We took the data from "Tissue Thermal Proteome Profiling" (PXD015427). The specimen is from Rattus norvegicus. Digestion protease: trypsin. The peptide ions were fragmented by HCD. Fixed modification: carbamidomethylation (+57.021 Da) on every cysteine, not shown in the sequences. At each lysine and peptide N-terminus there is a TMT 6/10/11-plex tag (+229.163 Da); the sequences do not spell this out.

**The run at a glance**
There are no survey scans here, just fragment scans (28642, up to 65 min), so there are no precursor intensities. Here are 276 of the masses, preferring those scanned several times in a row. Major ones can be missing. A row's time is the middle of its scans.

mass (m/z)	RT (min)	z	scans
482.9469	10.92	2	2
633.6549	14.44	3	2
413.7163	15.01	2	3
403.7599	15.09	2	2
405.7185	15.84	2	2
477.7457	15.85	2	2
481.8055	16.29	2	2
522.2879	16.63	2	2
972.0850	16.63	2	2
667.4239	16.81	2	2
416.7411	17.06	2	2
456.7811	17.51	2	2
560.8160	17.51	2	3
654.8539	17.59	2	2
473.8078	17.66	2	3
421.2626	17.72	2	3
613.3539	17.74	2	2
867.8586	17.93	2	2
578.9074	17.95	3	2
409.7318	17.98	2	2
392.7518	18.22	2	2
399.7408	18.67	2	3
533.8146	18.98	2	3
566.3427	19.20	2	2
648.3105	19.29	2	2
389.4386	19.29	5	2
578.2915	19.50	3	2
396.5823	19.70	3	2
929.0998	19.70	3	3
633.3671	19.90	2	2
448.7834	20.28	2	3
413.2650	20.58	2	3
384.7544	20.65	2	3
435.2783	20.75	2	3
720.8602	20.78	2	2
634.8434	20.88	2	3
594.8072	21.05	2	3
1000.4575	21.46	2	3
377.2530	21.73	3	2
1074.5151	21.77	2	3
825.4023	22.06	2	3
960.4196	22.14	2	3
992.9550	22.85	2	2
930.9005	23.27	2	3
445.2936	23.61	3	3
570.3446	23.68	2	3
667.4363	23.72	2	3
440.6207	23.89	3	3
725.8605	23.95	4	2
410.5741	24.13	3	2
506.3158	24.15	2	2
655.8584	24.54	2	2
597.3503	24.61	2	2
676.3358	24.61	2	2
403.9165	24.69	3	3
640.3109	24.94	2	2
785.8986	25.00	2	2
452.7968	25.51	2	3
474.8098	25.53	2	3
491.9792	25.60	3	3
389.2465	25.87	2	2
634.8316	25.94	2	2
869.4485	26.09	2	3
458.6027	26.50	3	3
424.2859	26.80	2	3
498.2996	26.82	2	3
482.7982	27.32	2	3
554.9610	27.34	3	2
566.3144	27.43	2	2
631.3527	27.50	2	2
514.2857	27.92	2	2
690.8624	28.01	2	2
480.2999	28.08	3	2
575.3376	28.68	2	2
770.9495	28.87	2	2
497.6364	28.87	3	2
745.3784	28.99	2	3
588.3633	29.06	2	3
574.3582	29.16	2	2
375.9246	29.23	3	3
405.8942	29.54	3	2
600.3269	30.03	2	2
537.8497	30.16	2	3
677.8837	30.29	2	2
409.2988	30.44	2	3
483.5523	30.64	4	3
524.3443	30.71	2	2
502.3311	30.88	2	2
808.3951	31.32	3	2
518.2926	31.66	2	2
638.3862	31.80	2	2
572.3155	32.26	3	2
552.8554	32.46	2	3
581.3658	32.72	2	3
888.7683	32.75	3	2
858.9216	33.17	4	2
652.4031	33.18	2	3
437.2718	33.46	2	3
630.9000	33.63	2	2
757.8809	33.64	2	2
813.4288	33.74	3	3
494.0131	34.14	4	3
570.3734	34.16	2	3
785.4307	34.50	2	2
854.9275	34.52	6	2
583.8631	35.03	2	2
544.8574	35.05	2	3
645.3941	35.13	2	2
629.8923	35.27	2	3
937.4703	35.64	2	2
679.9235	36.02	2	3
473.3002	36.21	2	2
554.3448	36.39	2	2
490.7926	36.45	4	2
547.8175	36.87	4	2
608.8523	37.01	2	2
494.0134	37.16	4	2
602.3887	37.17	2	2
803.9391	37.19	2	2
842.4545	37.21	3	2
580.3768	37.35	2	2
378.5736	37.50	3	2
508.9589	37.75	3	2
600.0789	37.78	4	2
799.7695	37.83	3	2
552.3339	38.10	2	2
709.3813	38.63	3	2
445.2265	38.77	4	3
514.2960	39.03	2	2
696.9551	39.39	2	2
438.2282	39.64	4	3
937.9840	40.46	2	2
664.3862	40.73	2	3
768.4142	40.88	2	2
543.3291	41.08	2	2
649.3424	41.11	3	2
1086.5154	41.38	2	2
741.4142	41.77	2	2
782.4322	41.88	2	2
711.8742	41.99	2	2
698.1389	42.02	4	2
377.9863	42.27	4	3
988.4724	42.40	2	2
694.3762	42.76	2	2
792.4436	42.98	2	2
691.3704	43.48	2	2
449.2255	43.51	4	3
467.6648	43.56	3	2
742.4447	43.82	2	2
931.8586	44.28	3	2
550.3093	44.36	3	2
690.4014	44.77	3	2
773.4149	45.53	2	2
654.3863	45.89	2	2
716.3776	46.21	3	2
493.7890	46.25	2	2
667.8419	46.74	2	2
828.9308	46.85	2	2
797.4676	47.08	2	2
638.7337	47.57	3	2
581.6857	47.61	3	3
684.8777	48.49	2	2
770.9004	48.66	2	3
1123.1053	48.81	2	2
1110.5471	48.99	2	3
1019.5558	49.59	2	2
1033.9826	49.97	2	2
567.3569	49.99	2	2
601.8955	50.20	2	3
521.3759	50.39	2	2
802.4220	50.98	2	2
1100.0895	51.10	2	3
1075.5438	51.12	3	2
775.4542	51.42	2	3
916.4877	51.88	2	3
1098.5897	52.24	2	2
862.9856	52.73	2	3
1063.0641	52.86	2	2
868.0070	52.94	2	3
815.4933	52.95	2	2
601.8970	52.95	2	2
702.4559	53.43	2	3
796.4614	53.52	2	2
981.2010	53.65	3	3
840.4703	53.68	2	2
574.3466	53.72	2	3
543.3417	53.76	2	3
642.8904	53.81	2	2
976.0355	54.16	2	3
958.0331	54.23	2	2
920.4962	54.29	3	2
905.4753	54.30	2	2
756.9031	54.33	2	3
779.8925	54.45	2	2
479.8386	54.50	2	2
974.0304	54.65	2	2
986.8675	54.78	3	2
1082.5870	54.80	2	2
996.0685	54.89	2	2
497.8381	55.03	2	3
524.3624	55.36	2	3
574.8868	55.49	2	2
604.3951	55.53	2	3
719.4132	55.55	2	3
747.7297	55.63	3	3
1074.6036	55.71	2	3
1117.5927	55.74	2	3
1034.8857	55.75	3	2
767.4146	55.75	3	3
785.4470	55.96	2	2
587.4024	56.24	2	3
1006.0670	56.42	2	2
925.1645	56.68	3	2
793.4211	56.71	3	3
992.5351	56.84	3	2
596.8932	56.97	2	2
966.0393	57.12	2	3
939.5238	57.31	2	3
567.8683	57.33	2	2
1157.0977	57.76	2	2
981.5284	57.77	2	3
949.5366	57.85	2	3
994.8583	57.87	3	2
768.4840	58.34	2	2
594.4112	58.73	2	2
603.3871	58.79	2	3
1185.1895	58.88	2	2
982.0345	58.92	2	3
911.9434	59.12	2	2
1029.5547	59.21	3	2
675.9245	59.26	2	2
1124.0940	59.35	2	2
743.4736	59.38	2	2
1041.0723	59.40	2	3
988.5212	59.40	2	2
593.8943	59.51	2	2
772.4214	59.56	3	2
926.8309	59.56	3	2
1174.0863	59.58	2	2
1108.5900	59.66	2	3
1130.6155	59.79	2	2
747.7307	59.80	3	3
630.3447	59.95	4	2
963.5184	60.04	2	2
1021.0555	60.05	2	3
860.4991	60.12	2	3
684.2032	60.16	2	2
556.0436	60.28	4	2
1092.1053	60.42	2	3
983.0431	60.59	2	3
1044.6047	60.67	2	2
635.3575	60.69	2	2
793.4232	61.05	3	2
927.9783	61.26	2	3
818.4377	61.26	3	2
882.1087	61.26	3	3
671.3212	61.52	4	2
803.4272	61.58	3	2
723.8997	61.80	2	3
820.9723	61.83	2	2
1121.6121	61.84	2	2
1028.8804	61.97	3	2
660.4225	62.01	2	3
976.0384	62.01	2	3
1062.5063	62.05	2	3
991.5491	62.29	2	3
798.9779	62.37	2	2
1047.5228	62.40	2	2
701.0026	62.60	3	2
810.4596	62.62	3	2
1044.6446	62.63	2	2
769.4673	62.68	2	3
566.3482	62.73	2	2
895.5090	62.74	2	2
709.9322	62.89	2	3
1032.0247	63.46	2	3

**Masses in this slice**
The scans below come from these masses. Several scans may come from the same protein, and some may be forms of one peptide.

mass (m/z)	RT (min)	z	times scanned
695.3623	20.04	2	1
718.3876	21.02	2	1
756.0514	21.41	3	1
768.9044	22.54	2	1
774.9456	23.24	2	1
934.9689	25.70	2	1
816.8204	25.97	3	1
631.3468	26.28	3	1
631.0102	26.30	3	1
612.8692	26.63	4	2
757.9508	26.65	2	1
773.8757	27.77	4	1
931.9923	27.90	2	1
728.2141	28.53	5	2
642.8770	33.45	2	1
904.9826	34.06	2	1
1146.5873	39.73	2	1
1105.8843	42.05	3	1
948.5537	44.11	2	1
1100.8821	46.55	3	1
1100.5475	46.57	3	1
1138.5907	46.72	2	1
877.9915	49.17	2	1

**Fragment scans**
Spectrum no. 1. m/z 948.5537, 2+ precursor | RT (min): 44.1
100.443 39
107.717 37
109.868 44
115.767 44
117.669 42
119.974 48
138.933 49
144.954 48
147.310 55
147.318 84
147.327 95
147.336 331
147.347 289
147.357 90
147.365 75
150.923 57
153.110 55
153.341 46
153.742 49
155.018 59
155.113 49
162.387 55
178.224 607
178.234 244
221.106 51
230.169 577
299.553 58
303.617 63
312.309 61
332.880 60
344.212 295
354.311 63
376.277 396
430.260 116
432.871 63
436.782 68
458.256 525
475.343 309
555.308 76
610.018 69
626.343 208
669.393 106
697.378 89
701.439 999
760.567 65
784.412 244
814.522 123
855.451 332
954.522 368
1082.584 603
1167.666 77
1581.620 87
Peptide call: NNPAASAVQIPEVK 99%
From: Zinc finger RNA-binding protein (Zfr, Q562A2)
Labelled peaks: {"y4": 701.439, "b9": 1082.584, "whole tag": 230.169, "b2": 458.256, "y1": 376.277, "b8": 954.522, "b7": 855.451, "y2": 475.343, "b1": 344.212, "b6": 784.412, "b4": 626.343, "y5": 814.522, "a2": 430.260, "b5": 697.378, "b3": 555.308}

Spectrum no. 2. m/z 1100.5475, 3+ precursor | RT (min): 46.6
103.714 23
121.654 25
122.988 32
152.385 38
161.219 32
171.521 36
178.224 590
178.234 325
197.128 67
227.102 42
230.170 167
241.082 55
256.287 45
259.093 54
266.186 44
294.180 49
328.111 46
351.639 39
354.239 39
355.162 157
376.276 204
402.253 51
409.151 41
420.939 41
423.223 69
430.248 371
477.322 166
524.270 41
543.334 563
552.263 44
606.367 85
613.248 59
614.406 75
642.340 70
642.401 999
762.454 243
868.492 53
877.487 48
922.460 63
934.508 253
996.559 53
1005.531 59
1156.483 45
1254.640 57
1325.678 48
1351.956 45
Peptide call: AELVPEQEEAMPPVEESEAAGDGVETK 99%
From: Nuclear autoantigenic sperm protein (Nasp, Q66HD3)
Labelled peaks: {"b4": 642.401, "b3": 543.334, "b2": 430.248, "y7": 934.508, "y5": 762.454, "y1": 376.276, "whole tag": 230.170, "y2": 477.322, "PEQ internal": 355.162, "y3": 606.367, "a4": 614.406, "PPVE internal": 423.223, "VP internal": 197.128, "y16++": 922.460, "PEQEE internal": 613.248, "y8": 1005.531, "b9": 1254.640, "EE-H2O internal": 241.082, "EE internal": 259.093, "b6": 868.492, "b7": 996.559, "a2": 402.253, "PPV internal": 294.180, "b10": 1325.678, "y6": 877.487, "PPVEE internal": 552.263, "PE internal": 227.102}

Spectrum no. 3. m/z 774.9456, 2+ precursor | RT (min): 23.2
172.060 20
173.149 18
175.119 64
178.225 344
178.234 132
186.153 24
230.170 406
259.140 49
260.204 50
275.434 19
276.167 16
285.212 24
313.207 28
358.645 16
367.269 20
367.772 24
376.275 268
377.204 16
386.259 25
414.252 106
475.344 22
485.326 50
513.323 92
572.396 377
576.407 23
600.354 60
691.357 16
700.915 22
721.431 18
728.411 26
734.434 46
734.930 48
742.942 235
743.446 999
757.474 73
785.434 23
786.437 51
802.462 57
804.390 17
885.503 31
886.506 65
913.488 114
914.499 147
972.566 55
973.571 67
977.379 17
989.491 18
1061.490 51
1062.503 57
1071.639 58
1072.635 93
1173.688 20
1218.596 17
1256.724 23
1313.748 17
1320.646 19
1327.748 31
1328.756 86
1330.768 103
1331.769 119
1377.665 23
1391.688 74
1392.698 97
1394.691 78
Peptide call: M(ox)TVSQGQPVK 99%
From: Tyrosine-protein kinase receptor TYRO3 (Tyro3, P55146)
Labelled peaks: {"whole tag": 230.170, "y3": 572.396, "y1": 376.275, "parent-CH4SO++": 742.942, "b7-CH4SO": 913.488, "b2-CH4SO": 414.252, "b3-CH4SO": 513.323, "y5": 757.474, "b4-CH4SO": 600.354, "y8": 1071.639, "y7": 972.566, "b5-CH4SO": 728.411, "b6-CH4SO": 785.434, "y2": 475.344, "b1": 377.204}

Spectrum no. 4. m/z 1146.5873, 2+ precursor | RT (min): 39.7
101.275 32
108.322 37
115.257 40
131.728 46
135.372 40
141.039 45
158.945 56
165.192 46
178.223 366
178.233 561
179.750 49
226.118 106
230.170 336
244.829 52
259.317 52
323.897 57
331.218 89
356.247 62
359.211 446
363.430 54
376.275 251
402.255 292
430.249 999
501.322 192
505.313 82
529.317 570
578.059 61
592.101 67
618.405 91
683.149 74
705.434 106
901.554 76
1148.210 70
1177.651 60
Peptide call: EAVPQEEGEEM(ox)ISLEK 90%
From: Nuclear autoantigenic sperm protein (Nasp, Q66HD3)
Labelled peaks: {"b2": 430.249, "b3": 529.317, "b1": 359.211, "whole tag": 230.170, "a2": 402.255, "y1": 376.275, "a3": 501.322, "y4": 705.434, "PQ internal": 226.118, "y3": 618.405, "a1": 331.218, "y2": 505.313, "y6-CH4SO": 901.554}

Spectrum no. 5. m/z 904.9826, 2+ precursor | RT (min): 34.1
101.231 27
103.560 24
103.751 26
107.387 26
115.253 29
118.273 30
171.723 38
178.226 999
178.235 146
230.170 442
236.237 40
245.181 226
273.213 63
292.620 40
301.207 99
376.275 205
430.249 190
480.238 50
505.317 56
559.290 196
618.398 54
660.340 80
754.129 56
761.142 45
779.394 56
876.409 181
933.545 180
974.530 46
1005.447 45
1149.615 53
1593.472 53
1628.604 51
Peptide call: AEETTN(deam)ESVLEK 99%
From: Nuclear autoantigenic sperm protein (Nasp, Q66HD3)
Labelled peaks: {"whole tag": 230.170, "y1": 376.275, "b3": 559.290, "b2": 430.249, "b6": 876.409, "y6": 933.545, "b1": 301.207, "b4": 660.340, "a1": 273.213, "y2": 505.317, "y3": 618.398, "y8": 1149.615, "b7": 1005.447}

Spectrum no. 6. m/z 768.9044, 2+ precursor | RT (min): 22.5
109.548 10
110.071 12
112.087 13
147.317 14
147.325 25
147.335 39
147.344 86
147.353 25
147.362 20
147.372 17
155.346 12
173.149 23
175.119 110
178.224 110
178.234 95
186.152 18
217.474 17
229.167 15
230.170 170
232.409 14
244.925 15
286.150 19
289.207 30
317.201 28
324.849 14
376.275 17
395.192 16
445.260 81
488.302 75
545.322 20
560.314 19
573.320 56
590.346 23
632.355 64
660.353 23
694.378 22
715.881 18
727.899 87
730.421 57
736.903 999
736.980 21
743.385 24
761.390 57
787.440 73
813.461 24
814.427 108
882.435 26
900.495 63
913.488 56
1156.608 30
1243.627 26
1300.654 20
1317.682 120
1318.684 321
Peptide call: SQQSM(ox)AVGSLGAR 90%
From: Tyrosine-protein phosphatase non-receptor type 9 (Ptpn9, Q641Z2)
Labelled peaks: {"parent-CH4SO++": 736.903, "whole tag": 230.170, "y1": 175.119, "b6-CH4SO": 814.427, "b2": 445.260, "a4": 632.355, "y8": 730.421, "b7-CH4SO": 913.488, "b3": 573.320, "a1": 289.207, "y12-CH4SO": 1156.608, "b1": 317.201, "y9-CH4SO": 813.461, "b5-CH4SO": 743.385, "b4": 660.353, "a3": 545.322, "y6": 560.314, "y3-NH3": 286.150, "R-NH3 immonium": 112.087}

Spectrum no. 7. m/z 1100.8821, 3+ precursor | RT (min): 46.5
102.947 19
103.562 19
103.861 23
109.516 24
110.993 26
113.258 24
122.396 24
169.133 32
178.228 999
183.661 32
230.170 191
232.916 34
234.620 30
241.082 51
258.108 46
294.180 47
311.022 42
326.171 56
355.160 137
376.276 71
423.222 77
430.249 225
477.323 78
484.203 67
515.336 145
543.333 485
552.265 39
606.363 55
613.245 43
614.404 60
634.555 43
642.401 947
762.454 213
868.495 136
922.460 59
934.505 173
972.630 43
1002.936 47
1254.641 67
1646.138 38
Peptide call: AELVPEQEEAMPPVEESEAAGDGVETK at M+1 90%
From: Nuclear autoantigenic sperm protein (Nasp, Q66HD3)
Labelled peaks: {"b4": 642.401, "b3": 543.333, "b2": 430.249, "y5": 762.454, "whole tag": 230.170, "y7": 934.505, "a3": 515.336, "PEQ internal": 355.160, "b6": 868.495, "y2": 477.323, "PPVE internal": 423.222, "y1": 376.276, "PEQE internal": 484.203, "b9": 1254.641, "a4": 614.404, "y16++": 922.460, "VPE internal": 326.171, "y3": 606.363, "PPV internal": 294.180, "EQ internal": 258.108, "PEQEE internal": 613.245, "PPVEE internal": 552.265}

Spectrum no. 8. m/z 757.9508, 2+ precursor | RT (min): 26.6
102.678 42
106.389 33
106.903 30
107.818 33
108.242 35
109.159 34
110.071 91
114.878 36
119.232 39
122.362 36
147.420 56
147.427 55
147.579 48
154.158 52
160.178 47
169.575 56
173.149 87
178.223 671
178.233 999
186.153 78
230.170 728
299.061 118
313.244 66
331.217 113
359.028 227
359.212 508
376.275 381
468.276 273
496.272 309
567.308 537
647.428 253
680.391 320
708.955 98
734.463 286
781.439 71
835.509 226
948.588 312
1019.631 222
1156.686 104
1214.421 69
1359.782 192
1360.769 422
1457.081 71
Peptide call: EHALTSGTIK 99%
From: Elongin-C (Eloc, P83941)
Labelled peaks: {"whole tag": 230.170, "b3": 567.308, "b1": 359.212, "y1": 376.275, "b4": 680.391, "y7": 948.588, "b2": 496.272, "y5": 734.463, "a2": 468.276, "y4": 647.428, "y6": 835.509, "y8": 1019.631, "a1": 331.217, "y9": 1156.686, "H immonium": 110.071, "b5": 781.439}

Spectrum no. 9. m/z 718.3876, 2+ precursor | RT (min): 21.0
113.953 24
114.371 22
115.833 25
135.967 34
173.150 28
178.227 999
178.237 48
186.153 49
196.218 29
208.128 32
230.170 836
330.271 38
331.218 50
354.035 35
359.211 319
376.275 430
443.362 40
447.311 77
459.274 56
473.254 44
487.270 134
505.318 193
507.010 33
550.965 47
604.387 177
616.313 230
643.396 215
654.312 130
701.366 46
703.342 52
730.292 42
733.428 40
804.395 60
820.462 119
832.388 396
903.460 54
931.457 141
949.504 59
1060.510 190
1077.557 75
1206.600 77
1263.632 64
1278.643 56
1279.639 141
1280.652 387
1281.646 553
Peptide call: EQESEVEK 99%
From: Nuclear autoantigenic sperm protein (Nasp, Q66HD3)
Labelled peaks: {"whole tag": 230.170, "y1": 376.275, "b5": 832.388, "b1": 359.211, "b3": 616.313, "y2": 505.318, "y3": 604.387, "b6": 931.457, "b2": 487.270, "y5": 820.462, "y7": 1077.557, "a5": 804.395, "y6": 949.504, "a2": 459.274, "a6": 903.460, "b4": 703.342, "a1": 331.218, "y4": 733.428}

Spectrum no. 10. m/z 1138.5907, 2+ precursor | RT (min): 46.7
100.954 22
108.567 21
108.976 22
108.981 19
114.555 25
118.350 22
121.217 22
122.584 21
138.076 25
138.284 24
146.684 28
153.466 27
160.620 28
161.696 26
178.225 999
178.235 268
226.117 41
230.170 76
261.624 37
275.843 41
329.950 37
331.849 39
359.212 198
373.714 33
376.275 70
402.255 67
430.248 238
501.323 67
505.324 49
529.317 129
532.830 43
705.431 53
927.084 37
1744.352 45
Against scan 4, this peptide measures about 15.99 Da lighter. The peaks in common include that scan's b1, b2, b3, y1 and y4.
Peptide call: EAVPQEEGEEMISLEK 90%
From: Nuclear autoantigenic sperm protein (Nasp, Q66HD3)
Labelled peaks: {"b2": 430.248, "b1": 359.212, "b3": 529.317, "whole tag": 230.170, "y1": 376.275, "a2": 402.255, "a3": 501.323, "y4": 705.431}

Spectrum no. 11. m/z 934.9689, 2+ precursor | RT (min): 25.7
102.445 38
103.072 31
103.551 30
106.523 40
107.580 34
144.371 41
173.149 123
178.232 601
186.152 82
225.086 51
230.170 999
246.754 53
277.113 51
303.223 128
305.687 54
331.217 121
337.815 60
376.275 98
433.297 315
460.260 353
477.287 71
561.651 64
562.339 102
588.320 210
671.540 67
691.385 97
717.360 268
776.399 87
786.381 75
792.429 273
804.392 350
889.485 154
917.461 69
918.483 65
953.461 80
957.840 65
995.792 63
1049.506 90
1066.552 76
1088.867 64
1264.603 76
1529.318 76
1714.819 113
Peptide call: TEQESLCTEEGK 99%
From: Nuclear autoantigenic sperm protein (Nasp, Q66HD3)
Labelled peaks: {"whole tag": 230.170, "b2": 460.260, "b5": 804.392, "y2": 433.297, "y5": 792.429, "b4": 717.360, "b3": 588.320, "a1": 303.223, "b1": 331.217, "y3": 562.339, "y1": 376.275, "y4": 691.385, "a5": 776.399, "b5-H2O": 786.381}

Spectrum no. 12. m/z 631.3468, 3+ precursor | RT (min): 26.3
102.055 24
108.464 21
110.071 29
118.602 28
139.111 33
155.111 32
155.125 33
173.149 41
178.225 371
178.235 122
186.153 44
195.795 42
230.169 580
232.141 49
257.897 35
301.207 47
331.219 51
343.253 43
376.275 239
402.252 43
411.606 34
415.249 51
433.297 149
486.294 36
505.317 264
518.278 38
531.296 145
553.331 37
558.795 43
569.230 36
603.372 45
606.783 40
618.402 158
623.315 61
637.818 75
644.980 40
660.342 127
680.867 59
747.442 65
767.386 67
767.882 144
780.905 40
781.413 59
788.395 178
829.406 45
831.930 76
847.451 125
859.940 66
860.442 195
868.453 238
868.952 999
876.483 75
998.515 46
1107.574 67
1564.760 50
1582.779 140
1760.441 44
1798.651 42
Peptide call: TAEEQAREEIEK at M+1 99%
From: Cilia- and flagella-associated protein 91 (Cfap91, D3ZBC9)
Labelled peaks: {"whole tag": 230.169, "y2": 505.317, "y1": 376.275, "b5": 788.395, "y3": 618.402, "b3": 531.296, "b4": 660.342, "y5": 876.483, "y4": 747.442, "y9++": 680.867, "y11++ isotope": 781.413, "b1": 331.219, "b7-NH3": 998.515, "b2": 402.252, "y11++": 780.905, "E immonium": 102.055}

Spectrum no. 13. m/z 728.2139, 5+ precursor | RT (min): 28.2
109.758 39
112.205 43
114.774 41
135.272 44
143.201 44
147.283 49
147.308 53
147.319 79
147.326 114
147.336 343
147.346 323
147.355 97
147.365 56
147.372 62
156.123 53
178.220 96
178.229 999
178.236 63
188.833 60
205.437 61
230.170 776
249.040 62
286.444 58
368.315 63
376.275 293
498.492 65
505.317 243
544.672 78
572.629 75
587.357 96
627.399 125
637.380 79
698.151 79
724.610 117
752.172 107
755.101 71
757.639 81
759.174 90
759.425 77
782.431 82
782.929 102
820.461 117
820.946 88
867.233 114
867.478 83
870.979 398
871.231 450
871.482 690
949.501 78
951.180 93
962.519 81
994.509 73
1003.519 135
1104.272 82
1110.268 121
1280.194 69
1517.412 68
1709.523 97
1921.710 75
Peptide call: KAEGQSLTKPETDKEQESEVEK at M+1 90%
From: Nuclear autoantigenic sperm protein (Nasp, Q66HD3)
Labelled peaks: {"whole tag": 230.170, "y1": 376.275, "y2": 505.317, "y13++": 1003.519, "parent-NH3^5": 724.610, "y5": 820.461, "y9++ isotope": 782.929, "y3-NH3": 587.357, "y9++": 782.431, "b8++": 637.380, "y6": 949.501, "y13-H2O++": 994.509}

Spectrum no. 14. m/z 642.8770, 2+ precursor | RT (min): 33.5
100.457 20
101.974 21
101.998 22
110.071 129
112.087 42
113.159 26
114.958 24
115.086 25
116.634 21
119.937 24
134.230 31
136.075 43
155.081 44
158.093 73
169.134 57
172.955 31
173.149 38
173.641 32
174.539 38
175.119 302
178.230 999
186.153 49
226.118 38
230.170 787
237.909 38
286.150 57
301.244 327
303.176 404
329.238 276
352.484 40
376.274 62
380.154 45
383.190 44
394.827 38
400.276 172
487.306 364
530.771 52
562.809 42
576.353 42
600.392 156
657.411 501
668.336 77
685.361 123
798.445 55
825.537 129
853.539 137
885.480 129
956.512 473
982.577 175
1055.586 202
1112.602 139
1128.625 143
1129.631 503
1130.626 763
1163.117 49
Peptide call: VASLGPVEQR 99%
From: Protein arginine methyltransferase NDUFAF7, mitochondrial (Ndufaf7, Q5XI79)
Labelled peaks: {"whole tag": 230.170, "b5": 657.411, "y9": 956.512, "y2": 303.176, "b3": 487.306, "a1": 301.244, "y1": 175.119, "b1": 329.238, "b8": 982.577, "b2": 400.276, "b4": 600.392, "b7": 853.539, "a7": 825.537, "y8": 885.480, "y6": 685.361, "y6-NH3": 668.336, "y1-NH3": 158.093, "y2-NH3": 286.150, "y7": 798.445, "GPVE internal": 383.190, "GP internal": 155.081, "R-NH3 immonium": 112.087}

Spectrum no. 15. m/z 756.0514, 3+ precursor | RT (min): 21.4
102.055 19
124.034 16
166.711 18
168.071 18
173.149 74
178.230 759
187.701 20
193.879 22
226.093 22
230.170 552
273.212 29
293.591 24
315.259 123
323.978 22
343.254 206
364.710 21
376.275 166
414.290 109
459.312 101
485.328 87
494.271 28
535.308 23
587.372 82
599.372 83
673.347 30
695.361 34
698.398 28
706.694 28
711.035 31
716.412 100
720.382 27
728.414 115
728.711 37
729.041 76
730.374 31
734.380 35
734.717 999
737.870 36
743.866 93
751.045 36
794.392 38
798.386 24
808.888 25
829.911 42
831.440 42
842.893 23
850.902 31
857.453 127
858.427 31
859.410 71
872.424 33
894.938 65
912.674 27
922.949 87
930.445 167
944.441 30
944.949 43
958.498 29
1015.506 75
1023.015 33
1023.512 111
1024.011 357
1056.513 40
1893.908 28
Peptide call: IAANEETQERDEQM(ox)K 99%
From: Nuclear autoantigenic sperm protein (Nasp, Q66HD3)
Labelled peaks: {"parent-CH4SO+++": 734.717, "whole tag": 230.170, "b1": 343.254, "y1": 376.275, "b6": 857.453, "a1": 315.259, "b5": 728.414, "b2": 414.290, "y2-CH4SO": 459.312, "y4-CH4SO": 716.412, "b11++": 743.866, "b3": 485.328, "b4": 599.372, "y3-CH4SO": 587.372, "y5-CH4SO": 831.440, "b13++": 872.424, "b7": 958.498, "E immonium": 102.055}

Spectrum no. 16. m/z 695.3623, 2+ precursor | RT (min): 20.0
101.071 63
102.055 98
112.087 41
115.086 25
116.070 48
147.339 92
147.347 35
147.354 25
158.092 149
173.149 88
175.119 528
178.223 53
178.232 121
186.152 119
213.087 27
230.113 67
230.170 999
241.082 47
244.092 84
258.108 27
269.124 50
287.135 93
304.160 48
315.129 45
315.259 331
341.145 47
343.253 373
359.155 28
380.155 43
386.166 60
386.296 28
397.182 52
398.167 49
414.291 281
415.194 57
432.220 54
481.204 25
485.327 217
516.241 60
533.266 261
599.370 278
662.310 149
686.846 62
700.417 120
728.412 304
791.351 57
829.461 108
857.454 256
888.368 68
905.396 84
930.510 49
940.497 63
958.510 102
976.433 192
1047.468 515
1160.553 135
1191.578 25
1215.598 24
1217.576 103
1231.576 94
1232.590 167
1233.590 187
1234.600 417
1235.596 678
Against scan 15, the neutral mass is about 876.42 Da lighter. Recurring here: scan 15's b1, b2, b3, b4, b5, b6 and b7.
Peptide call: IAANEETQER 99%
From: Nuclear autoantigenic sperm protein (Nasp, Q66HD3)
Labelled peaks: {"whole tag": 230.170, "y1": 175.119, "y9": 1047.468, "b1": 343.253, "a1": 315.259, "b5": 728.412, "b2": 414.291, "b4": 599.370, "y4": 533.266, "b6": 857.454, "b3": 485.327, "y8": 976.433, "y1-NH3": 158.092, "y5": 662.310, "a5": 700.417, "a6": 829.461, "b7": 958.510, "E immonium": 102.055, "y2-NH3": 287.135, "NE internal": 244.092, "y7": 905.396, "y7-NH3": 888.368, "TQ internal": 230.113, "Q immonium": 101.071, "b7-H2O": 940.497, "parent-NH3++": 686.846, "AANE internal": 386.166, "y4-NH3": 516.241, "y6": 791.351, "y3-NH3": 415.194, "y3": 432.220, "a7": 930.510, "y2": 304.160, "ETQ-H2O internal": 341.145, "ANE internal": 315.129, "R-NH3 immonium": 112.087, "a2": 386.296, "ETQ internal": 359.155, "QE internal": 258.108, "b9": 1215.598}

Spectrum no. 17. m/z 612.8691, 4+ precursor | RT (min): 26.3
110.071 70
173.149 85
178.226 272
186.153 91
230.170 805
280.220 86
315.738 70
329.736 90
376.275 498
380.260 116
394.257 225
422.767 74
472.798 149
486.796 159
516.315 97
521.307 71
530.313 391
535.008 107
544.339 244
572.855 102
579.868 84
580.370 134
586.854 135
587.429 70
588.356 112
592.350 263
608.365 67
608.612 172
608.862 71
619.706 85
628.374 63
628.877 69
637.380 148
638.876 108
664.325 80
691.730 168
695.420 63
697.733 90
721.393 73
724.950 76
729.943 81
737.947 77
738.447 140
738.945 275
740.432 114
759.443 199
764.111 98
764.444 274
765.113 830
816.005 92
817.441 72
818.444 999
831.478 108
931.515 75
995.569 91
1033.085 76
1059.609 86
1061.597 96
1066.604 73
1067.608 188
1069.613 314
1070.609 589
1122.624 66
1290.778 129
Peptide call: KAEGQSLTKPETDK 99%
From: Nuclear autoantigenic sperm protein (Nasp, Q66HD3)
Labelled peaks: {"y5": 818.444, "whole tag": 230.170, "y1": 376.275, "b6++": 530.313, "y3": 592.350, "b9+++": 544.339, "b3++": 394.257, "parent-NH3++++": 608.612, "b13+++": 691.730, "b5++": 486.796, "b8++": 637.380, "b7++": 586.854, "y6++": 588.356, "y7++": 638.876, "y11++": 831.478, "b9++": 816.005, "b2++": 329.736, "b6": 1059.609, "b11+++": 619.706, "y13++": 931.515, "b4++": 422.767, "y4": 721.393, "parent-NH3++++ isotope": 608.862, "b6-H2O++": 521.307, "b1": 587.429, "b8-H2O++ isotope": 628.877, "parent-H2O++++": 608.365, "b8-H2O++": 628.374, "y8++": 695.420}

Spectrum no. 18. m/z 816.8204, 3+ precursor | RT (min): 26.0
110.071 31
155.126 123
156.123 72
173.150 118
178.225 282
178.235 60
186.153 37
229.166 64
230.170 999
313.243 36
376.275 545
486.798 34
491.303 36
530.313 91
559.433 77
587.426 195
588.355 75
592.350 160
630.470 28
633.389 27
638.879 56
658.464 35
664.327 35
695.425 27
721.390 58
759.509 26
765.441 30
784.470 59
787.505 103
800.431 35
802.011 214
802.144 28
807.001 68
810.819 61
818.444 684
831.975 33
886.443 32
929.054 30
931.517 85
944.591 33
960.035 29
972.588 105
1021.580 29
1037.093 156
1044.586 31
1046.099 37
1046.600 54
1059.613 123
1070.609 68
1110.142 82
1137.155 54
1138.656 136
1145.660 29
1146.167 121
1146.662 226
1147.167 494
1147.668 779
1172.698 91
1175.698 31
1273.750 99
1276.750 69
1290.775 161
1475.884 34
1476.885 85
Same neutral mass as scan 17, at another charge and at about the same time. Recurring here: that scan's y1, y3, y4, y5, y6++, y7++, y8++ and y13++.
Peptide call: KAEGQSLTKPETDK 99%
From: Nuclear autoantigenic sperm protein (Nasp, Q66HD3)
Labelled peaks: {"whole tag": 230.170, "y5": 818.444, "y1": 376.275, "b1": 587.426, "y3": 592.350, "b13++": 1037.093, "b6": 1059.613, "b5": 972.588, "b3": 787.505, "b8": 1273.750, "b6++": 530.313, "b7": 1172.698, "y13++": 931.517, "a1": 559.433, "y6++": 588.355, "y7": 1276.750, "b9-H2O++": 807.001, "parent-H2O+++": 810.819, "y4": 721.390, "y7++": 638.879, "y2": 491.303, "y5-H2O": 800.431, "b2": 658.464, "b5++": 486.798, "a5": 944.591, "y6": 1175.698, "b11++": 929.054, "a2": 630.470, "y8++": 695.425, "a3": 759.509}

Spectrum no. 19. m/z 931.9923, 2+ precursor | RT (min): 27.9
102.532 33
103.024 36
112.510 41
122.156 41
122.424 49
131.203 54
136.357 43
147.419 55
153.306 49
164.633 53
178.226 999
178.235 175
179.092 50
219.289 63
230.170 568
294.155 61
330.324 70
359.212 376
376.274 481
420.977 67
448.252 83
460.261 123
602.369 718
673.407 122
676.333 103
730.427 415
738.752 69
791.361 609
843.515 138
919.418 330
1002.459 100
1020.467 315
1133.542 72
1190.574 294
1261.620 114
Peptide call: ETSEDQTIGAPEK 99%
From: Nuclear autoantigenic sperm protein (Nasp, Q66HD3)
Labelled peaks: {"y3": 602.369, "b5": 791.361, "whole tag": 230.170, "y1": 376.274, "y5": 730.427, "b1": 359.212, "b6": 919.418, "b7": 1020.467, "b9": 1190.574, "y6": 843.515, "b2": 460.261, "y4": 673.407, "b10": 1261.620, "b4": 676.333, "b7-H2O": 1002.459, "b8": 1133.542}

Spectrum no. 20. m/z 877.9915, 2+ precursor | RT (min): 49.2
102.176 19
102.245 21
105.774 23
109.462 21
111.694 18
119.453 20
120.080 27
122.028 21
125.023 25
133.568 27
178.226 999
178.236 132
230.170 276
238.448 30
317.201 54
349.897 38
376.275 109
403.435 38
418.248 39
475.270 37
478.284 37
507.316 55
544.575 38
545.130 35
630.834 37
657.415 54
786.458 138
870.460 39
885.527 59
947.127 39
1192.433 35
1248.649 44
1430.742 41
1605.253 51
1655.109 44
Peptide call: STGPITVAEYMK 99%
From: Protein arginine methyltransferase NDUFAF7, mitochondrial (Ndufaf7, Q5XI79)
Labelled peaks: {"whole tag": 230.170, "b6": 786.458, "y1": 376.275, "b7": 885.527, "y2": 507.316, "b1": 317.201, "y5": 870.460, "b2": 418.248, "b3": 475.270}

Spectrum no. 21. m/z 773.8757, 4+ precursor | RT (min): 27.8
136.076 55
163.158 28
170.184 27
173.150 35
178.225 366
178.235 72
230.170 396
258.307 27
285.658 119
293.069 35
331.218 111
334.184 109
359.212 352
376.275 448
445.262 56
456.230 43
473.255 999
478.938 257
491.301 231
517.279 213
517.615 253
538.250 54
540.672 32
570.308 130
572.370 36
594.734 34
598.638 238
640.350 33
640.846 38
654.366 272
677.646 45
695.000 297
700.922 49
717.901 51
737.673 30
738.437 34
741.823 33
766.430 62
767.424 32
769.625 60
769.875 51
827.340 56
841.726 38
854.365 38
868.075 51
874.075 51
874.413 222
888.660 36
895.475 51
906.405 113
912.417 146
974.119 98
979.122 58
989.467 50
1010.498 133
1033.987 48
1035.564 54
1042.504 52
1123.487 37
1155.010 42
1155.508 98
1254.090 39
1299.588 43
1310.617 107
Peptide call: ENPPVEDSSDEDDRRSPGNLYDK 99%
From: dolichyl-diphosphooligosaccharide--protein glycotransferase (Stt3b, A0ABK0L9F4)
Labelled peaks: {"b2": 473.255, "y1": 376.275, "whole tag": 230.170, "b1": 359.212, "y16+++": 695.000, "y3": 654.366, "y10+++": 478.938, "y11+++ isotope": 517.615, "y13+++": 598.638, "y2": 491.301, "y11+++": 517.279, "b7": 1010.498, "b3": 570.308, "b22+++": 906.405, "a1": 331.218, "y21++": 1310.617, "y18-NH3++": 1155.508, "b5": 766.430, "a2": 445.262, "Y immonium": 136.076, "y7": 1035.564, "PPVED internal": 538.250, "y10++": 717.901, "y21+++": 874.075, "b6": 895.475, "y15-H2O++": 989.467, "b2-NH3": 456.230, "b10": 1299.588, "b19-NH3++": 1155.010, "y20+++": 841.726, "a5": 738.437}

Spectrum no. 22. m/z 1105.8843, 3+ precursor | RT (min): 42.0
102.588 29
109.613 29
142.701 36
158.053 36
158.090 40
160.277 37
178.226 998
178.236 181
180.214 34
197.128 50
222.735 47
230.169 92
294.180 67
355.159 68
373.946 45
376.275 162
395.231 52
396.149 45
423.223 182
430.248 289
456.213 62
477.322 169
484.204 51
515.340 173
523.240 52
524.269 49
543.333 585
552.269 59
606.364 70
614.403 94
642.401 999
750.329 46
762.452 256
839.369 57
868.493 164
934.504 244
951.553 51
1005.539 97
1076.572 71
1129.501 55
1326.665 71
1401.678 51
Against scan 2, the neutral mass is about 16.01 Da heavier. Recurring here: that scan's b4, b6, y1, y2, y3, y5, y7 and y8.
Peptide call: AELVPEQEEAM(ox)PPVEESEAAGDGVETK 90%
From: Nuclear autoantigenic sperm protein (Nasp, Q66HD3)
Labelled peaks: {"b4": 642.401, "b3": 543.333, "b2": 430.248, "y5": 762.452, "y7": 934.504, "PPVE internal": 423.223, "a3": 515.340, "y2": 477.322, "b6": 868.493, "y1": 376.275, "y8": 1005.539, "a4": 614.403, "whole tag": 230.169, "y9": 1076.572, "y3": 606.364, "PEQ internal": 355.159, "PPV internal": 294.180, "PEQE internal": 484.204, "VP internal": 197.128}

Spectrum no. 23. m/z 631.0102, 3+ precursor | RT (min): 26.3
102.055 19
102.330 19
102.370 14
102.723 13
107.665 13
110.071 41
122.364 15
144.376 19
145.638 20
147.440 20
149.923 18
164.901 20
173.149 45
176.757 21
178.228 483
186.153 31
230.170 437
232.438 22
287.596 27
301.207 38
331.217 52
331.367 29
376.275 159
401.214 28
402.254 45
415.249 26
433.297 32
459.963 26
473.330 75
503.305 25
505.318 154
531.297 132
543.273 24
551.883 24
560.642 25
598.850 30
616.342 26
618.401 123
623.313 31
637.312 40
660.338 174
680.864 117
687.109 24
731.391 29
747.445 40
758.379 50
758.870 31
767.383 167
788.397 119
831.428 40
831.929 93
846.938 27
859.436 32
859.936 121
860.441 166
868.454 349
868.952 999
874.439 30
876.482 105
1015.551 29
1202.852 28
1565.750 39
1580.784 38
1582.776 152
Peptide call: TAEEQAREEIEK 99%
From: Cilia- and flagella-associated protein 91 (Cfap91, D3ZBC9)
Labelled peaks: {"whole tag": 230.170, "b4": 660.338, "y1": 376.275, "y2": 505.318, "b3": 531.297, "y3": 618.401, "b5": 788.397, "y9++": 680.864, "y5": 876.482, "b1": 331.217, "b11++": 758.379, "b2": 402.254, "y4": 747.445, "b9++": 637.312, "b6": 859.436, "y8++": 616.342, "a3": 503.305, "E immonium": 102.055}

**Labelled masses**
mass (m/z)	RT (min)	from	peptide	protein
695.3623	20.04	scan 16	IAANEETQER	Nasp
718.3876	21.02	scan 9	EQESEVEK	Nasp
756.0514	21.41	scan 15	IAANEETQERDEQM(ox)K	Nasp
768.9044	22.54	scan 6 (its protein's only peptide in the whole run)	SQQSM(ox)AVGSLGAR	Ptpn9 (rests on one peptide)
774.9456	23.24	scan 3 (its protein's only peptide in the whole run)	M(ox)TVSQGQPVK	Tyro3 (rests on one peptide)
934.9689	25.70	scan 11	TEQESLCTEEGK	Nasp
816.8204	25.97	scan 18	KAEGQSLTKPETDK	Nasp
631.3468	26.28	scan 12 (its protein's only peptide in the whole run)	TAEEQAREEIEK at M+1	Cfap91 (rests on one peptide)
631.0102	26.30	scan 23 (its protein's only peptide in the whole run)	TAEEQAREEIEK	Cfap91 (rests on one peptide)
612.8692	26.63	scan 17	KAEGQSLTKPETDK	Nasp
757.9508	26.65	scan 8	EHALTSGTIK	Eloc
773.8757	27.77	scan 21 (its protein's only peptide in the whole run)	ENPPVEDSSDEDDRRSPGNLYDK	Stt3b (rests on one peptide)
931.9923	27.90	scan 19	ETSEDQTIGAPEK	Nasp
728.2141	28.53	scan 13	KAEGQSLTKPETDKEQESEVEK at M+1	Nasp
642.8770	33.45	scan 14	VASLGPVEQR	Ndufaf7
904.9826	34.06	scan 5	AEETTN(deam)ESVLEK	Nasp
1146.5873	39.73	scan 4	EAVPQEEGEEM(ox)ISLEK	Nasp
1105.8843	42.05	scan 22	AELVPEQEEAM(ox)PPVEESEAAGDGVETK	Nasp
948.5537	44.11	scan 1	NNPAASAVQIPEVK	Zfr
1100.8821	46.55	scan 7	AELVPEQEEAMPPVEESEAAGDGVETK at M+1	Nasp
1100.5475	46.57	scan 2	AELVPEQEEAMPPVEESEAAGDGVETK	Nasp
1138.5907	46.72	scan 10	EAVPQEEGEEMISLEK	Nasp
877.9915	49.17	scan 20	STGPITVAEYMK	Ndufaf7

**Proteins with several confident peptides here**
- Scans 2, 4, 5, 7, 9, 10, 11, 13, 15, 16, 17, 18, 19 and 22: 10 peptides of Nuclear autoantigenic sperm protein (Nasp, Q66HD3). These scans cover residues 158-179, 230-241, 255-270, 274-286, 404-430, 446-460 and 478-489 of its 776 residues.
- Scans 14 and 20: 2 peptides of Protein arginine methyltransferase NDUFAF7, mitochondrial (Ndufaf7, Q5XI79). These scans cover residues 48-59 and 343-352 of its 436 residues.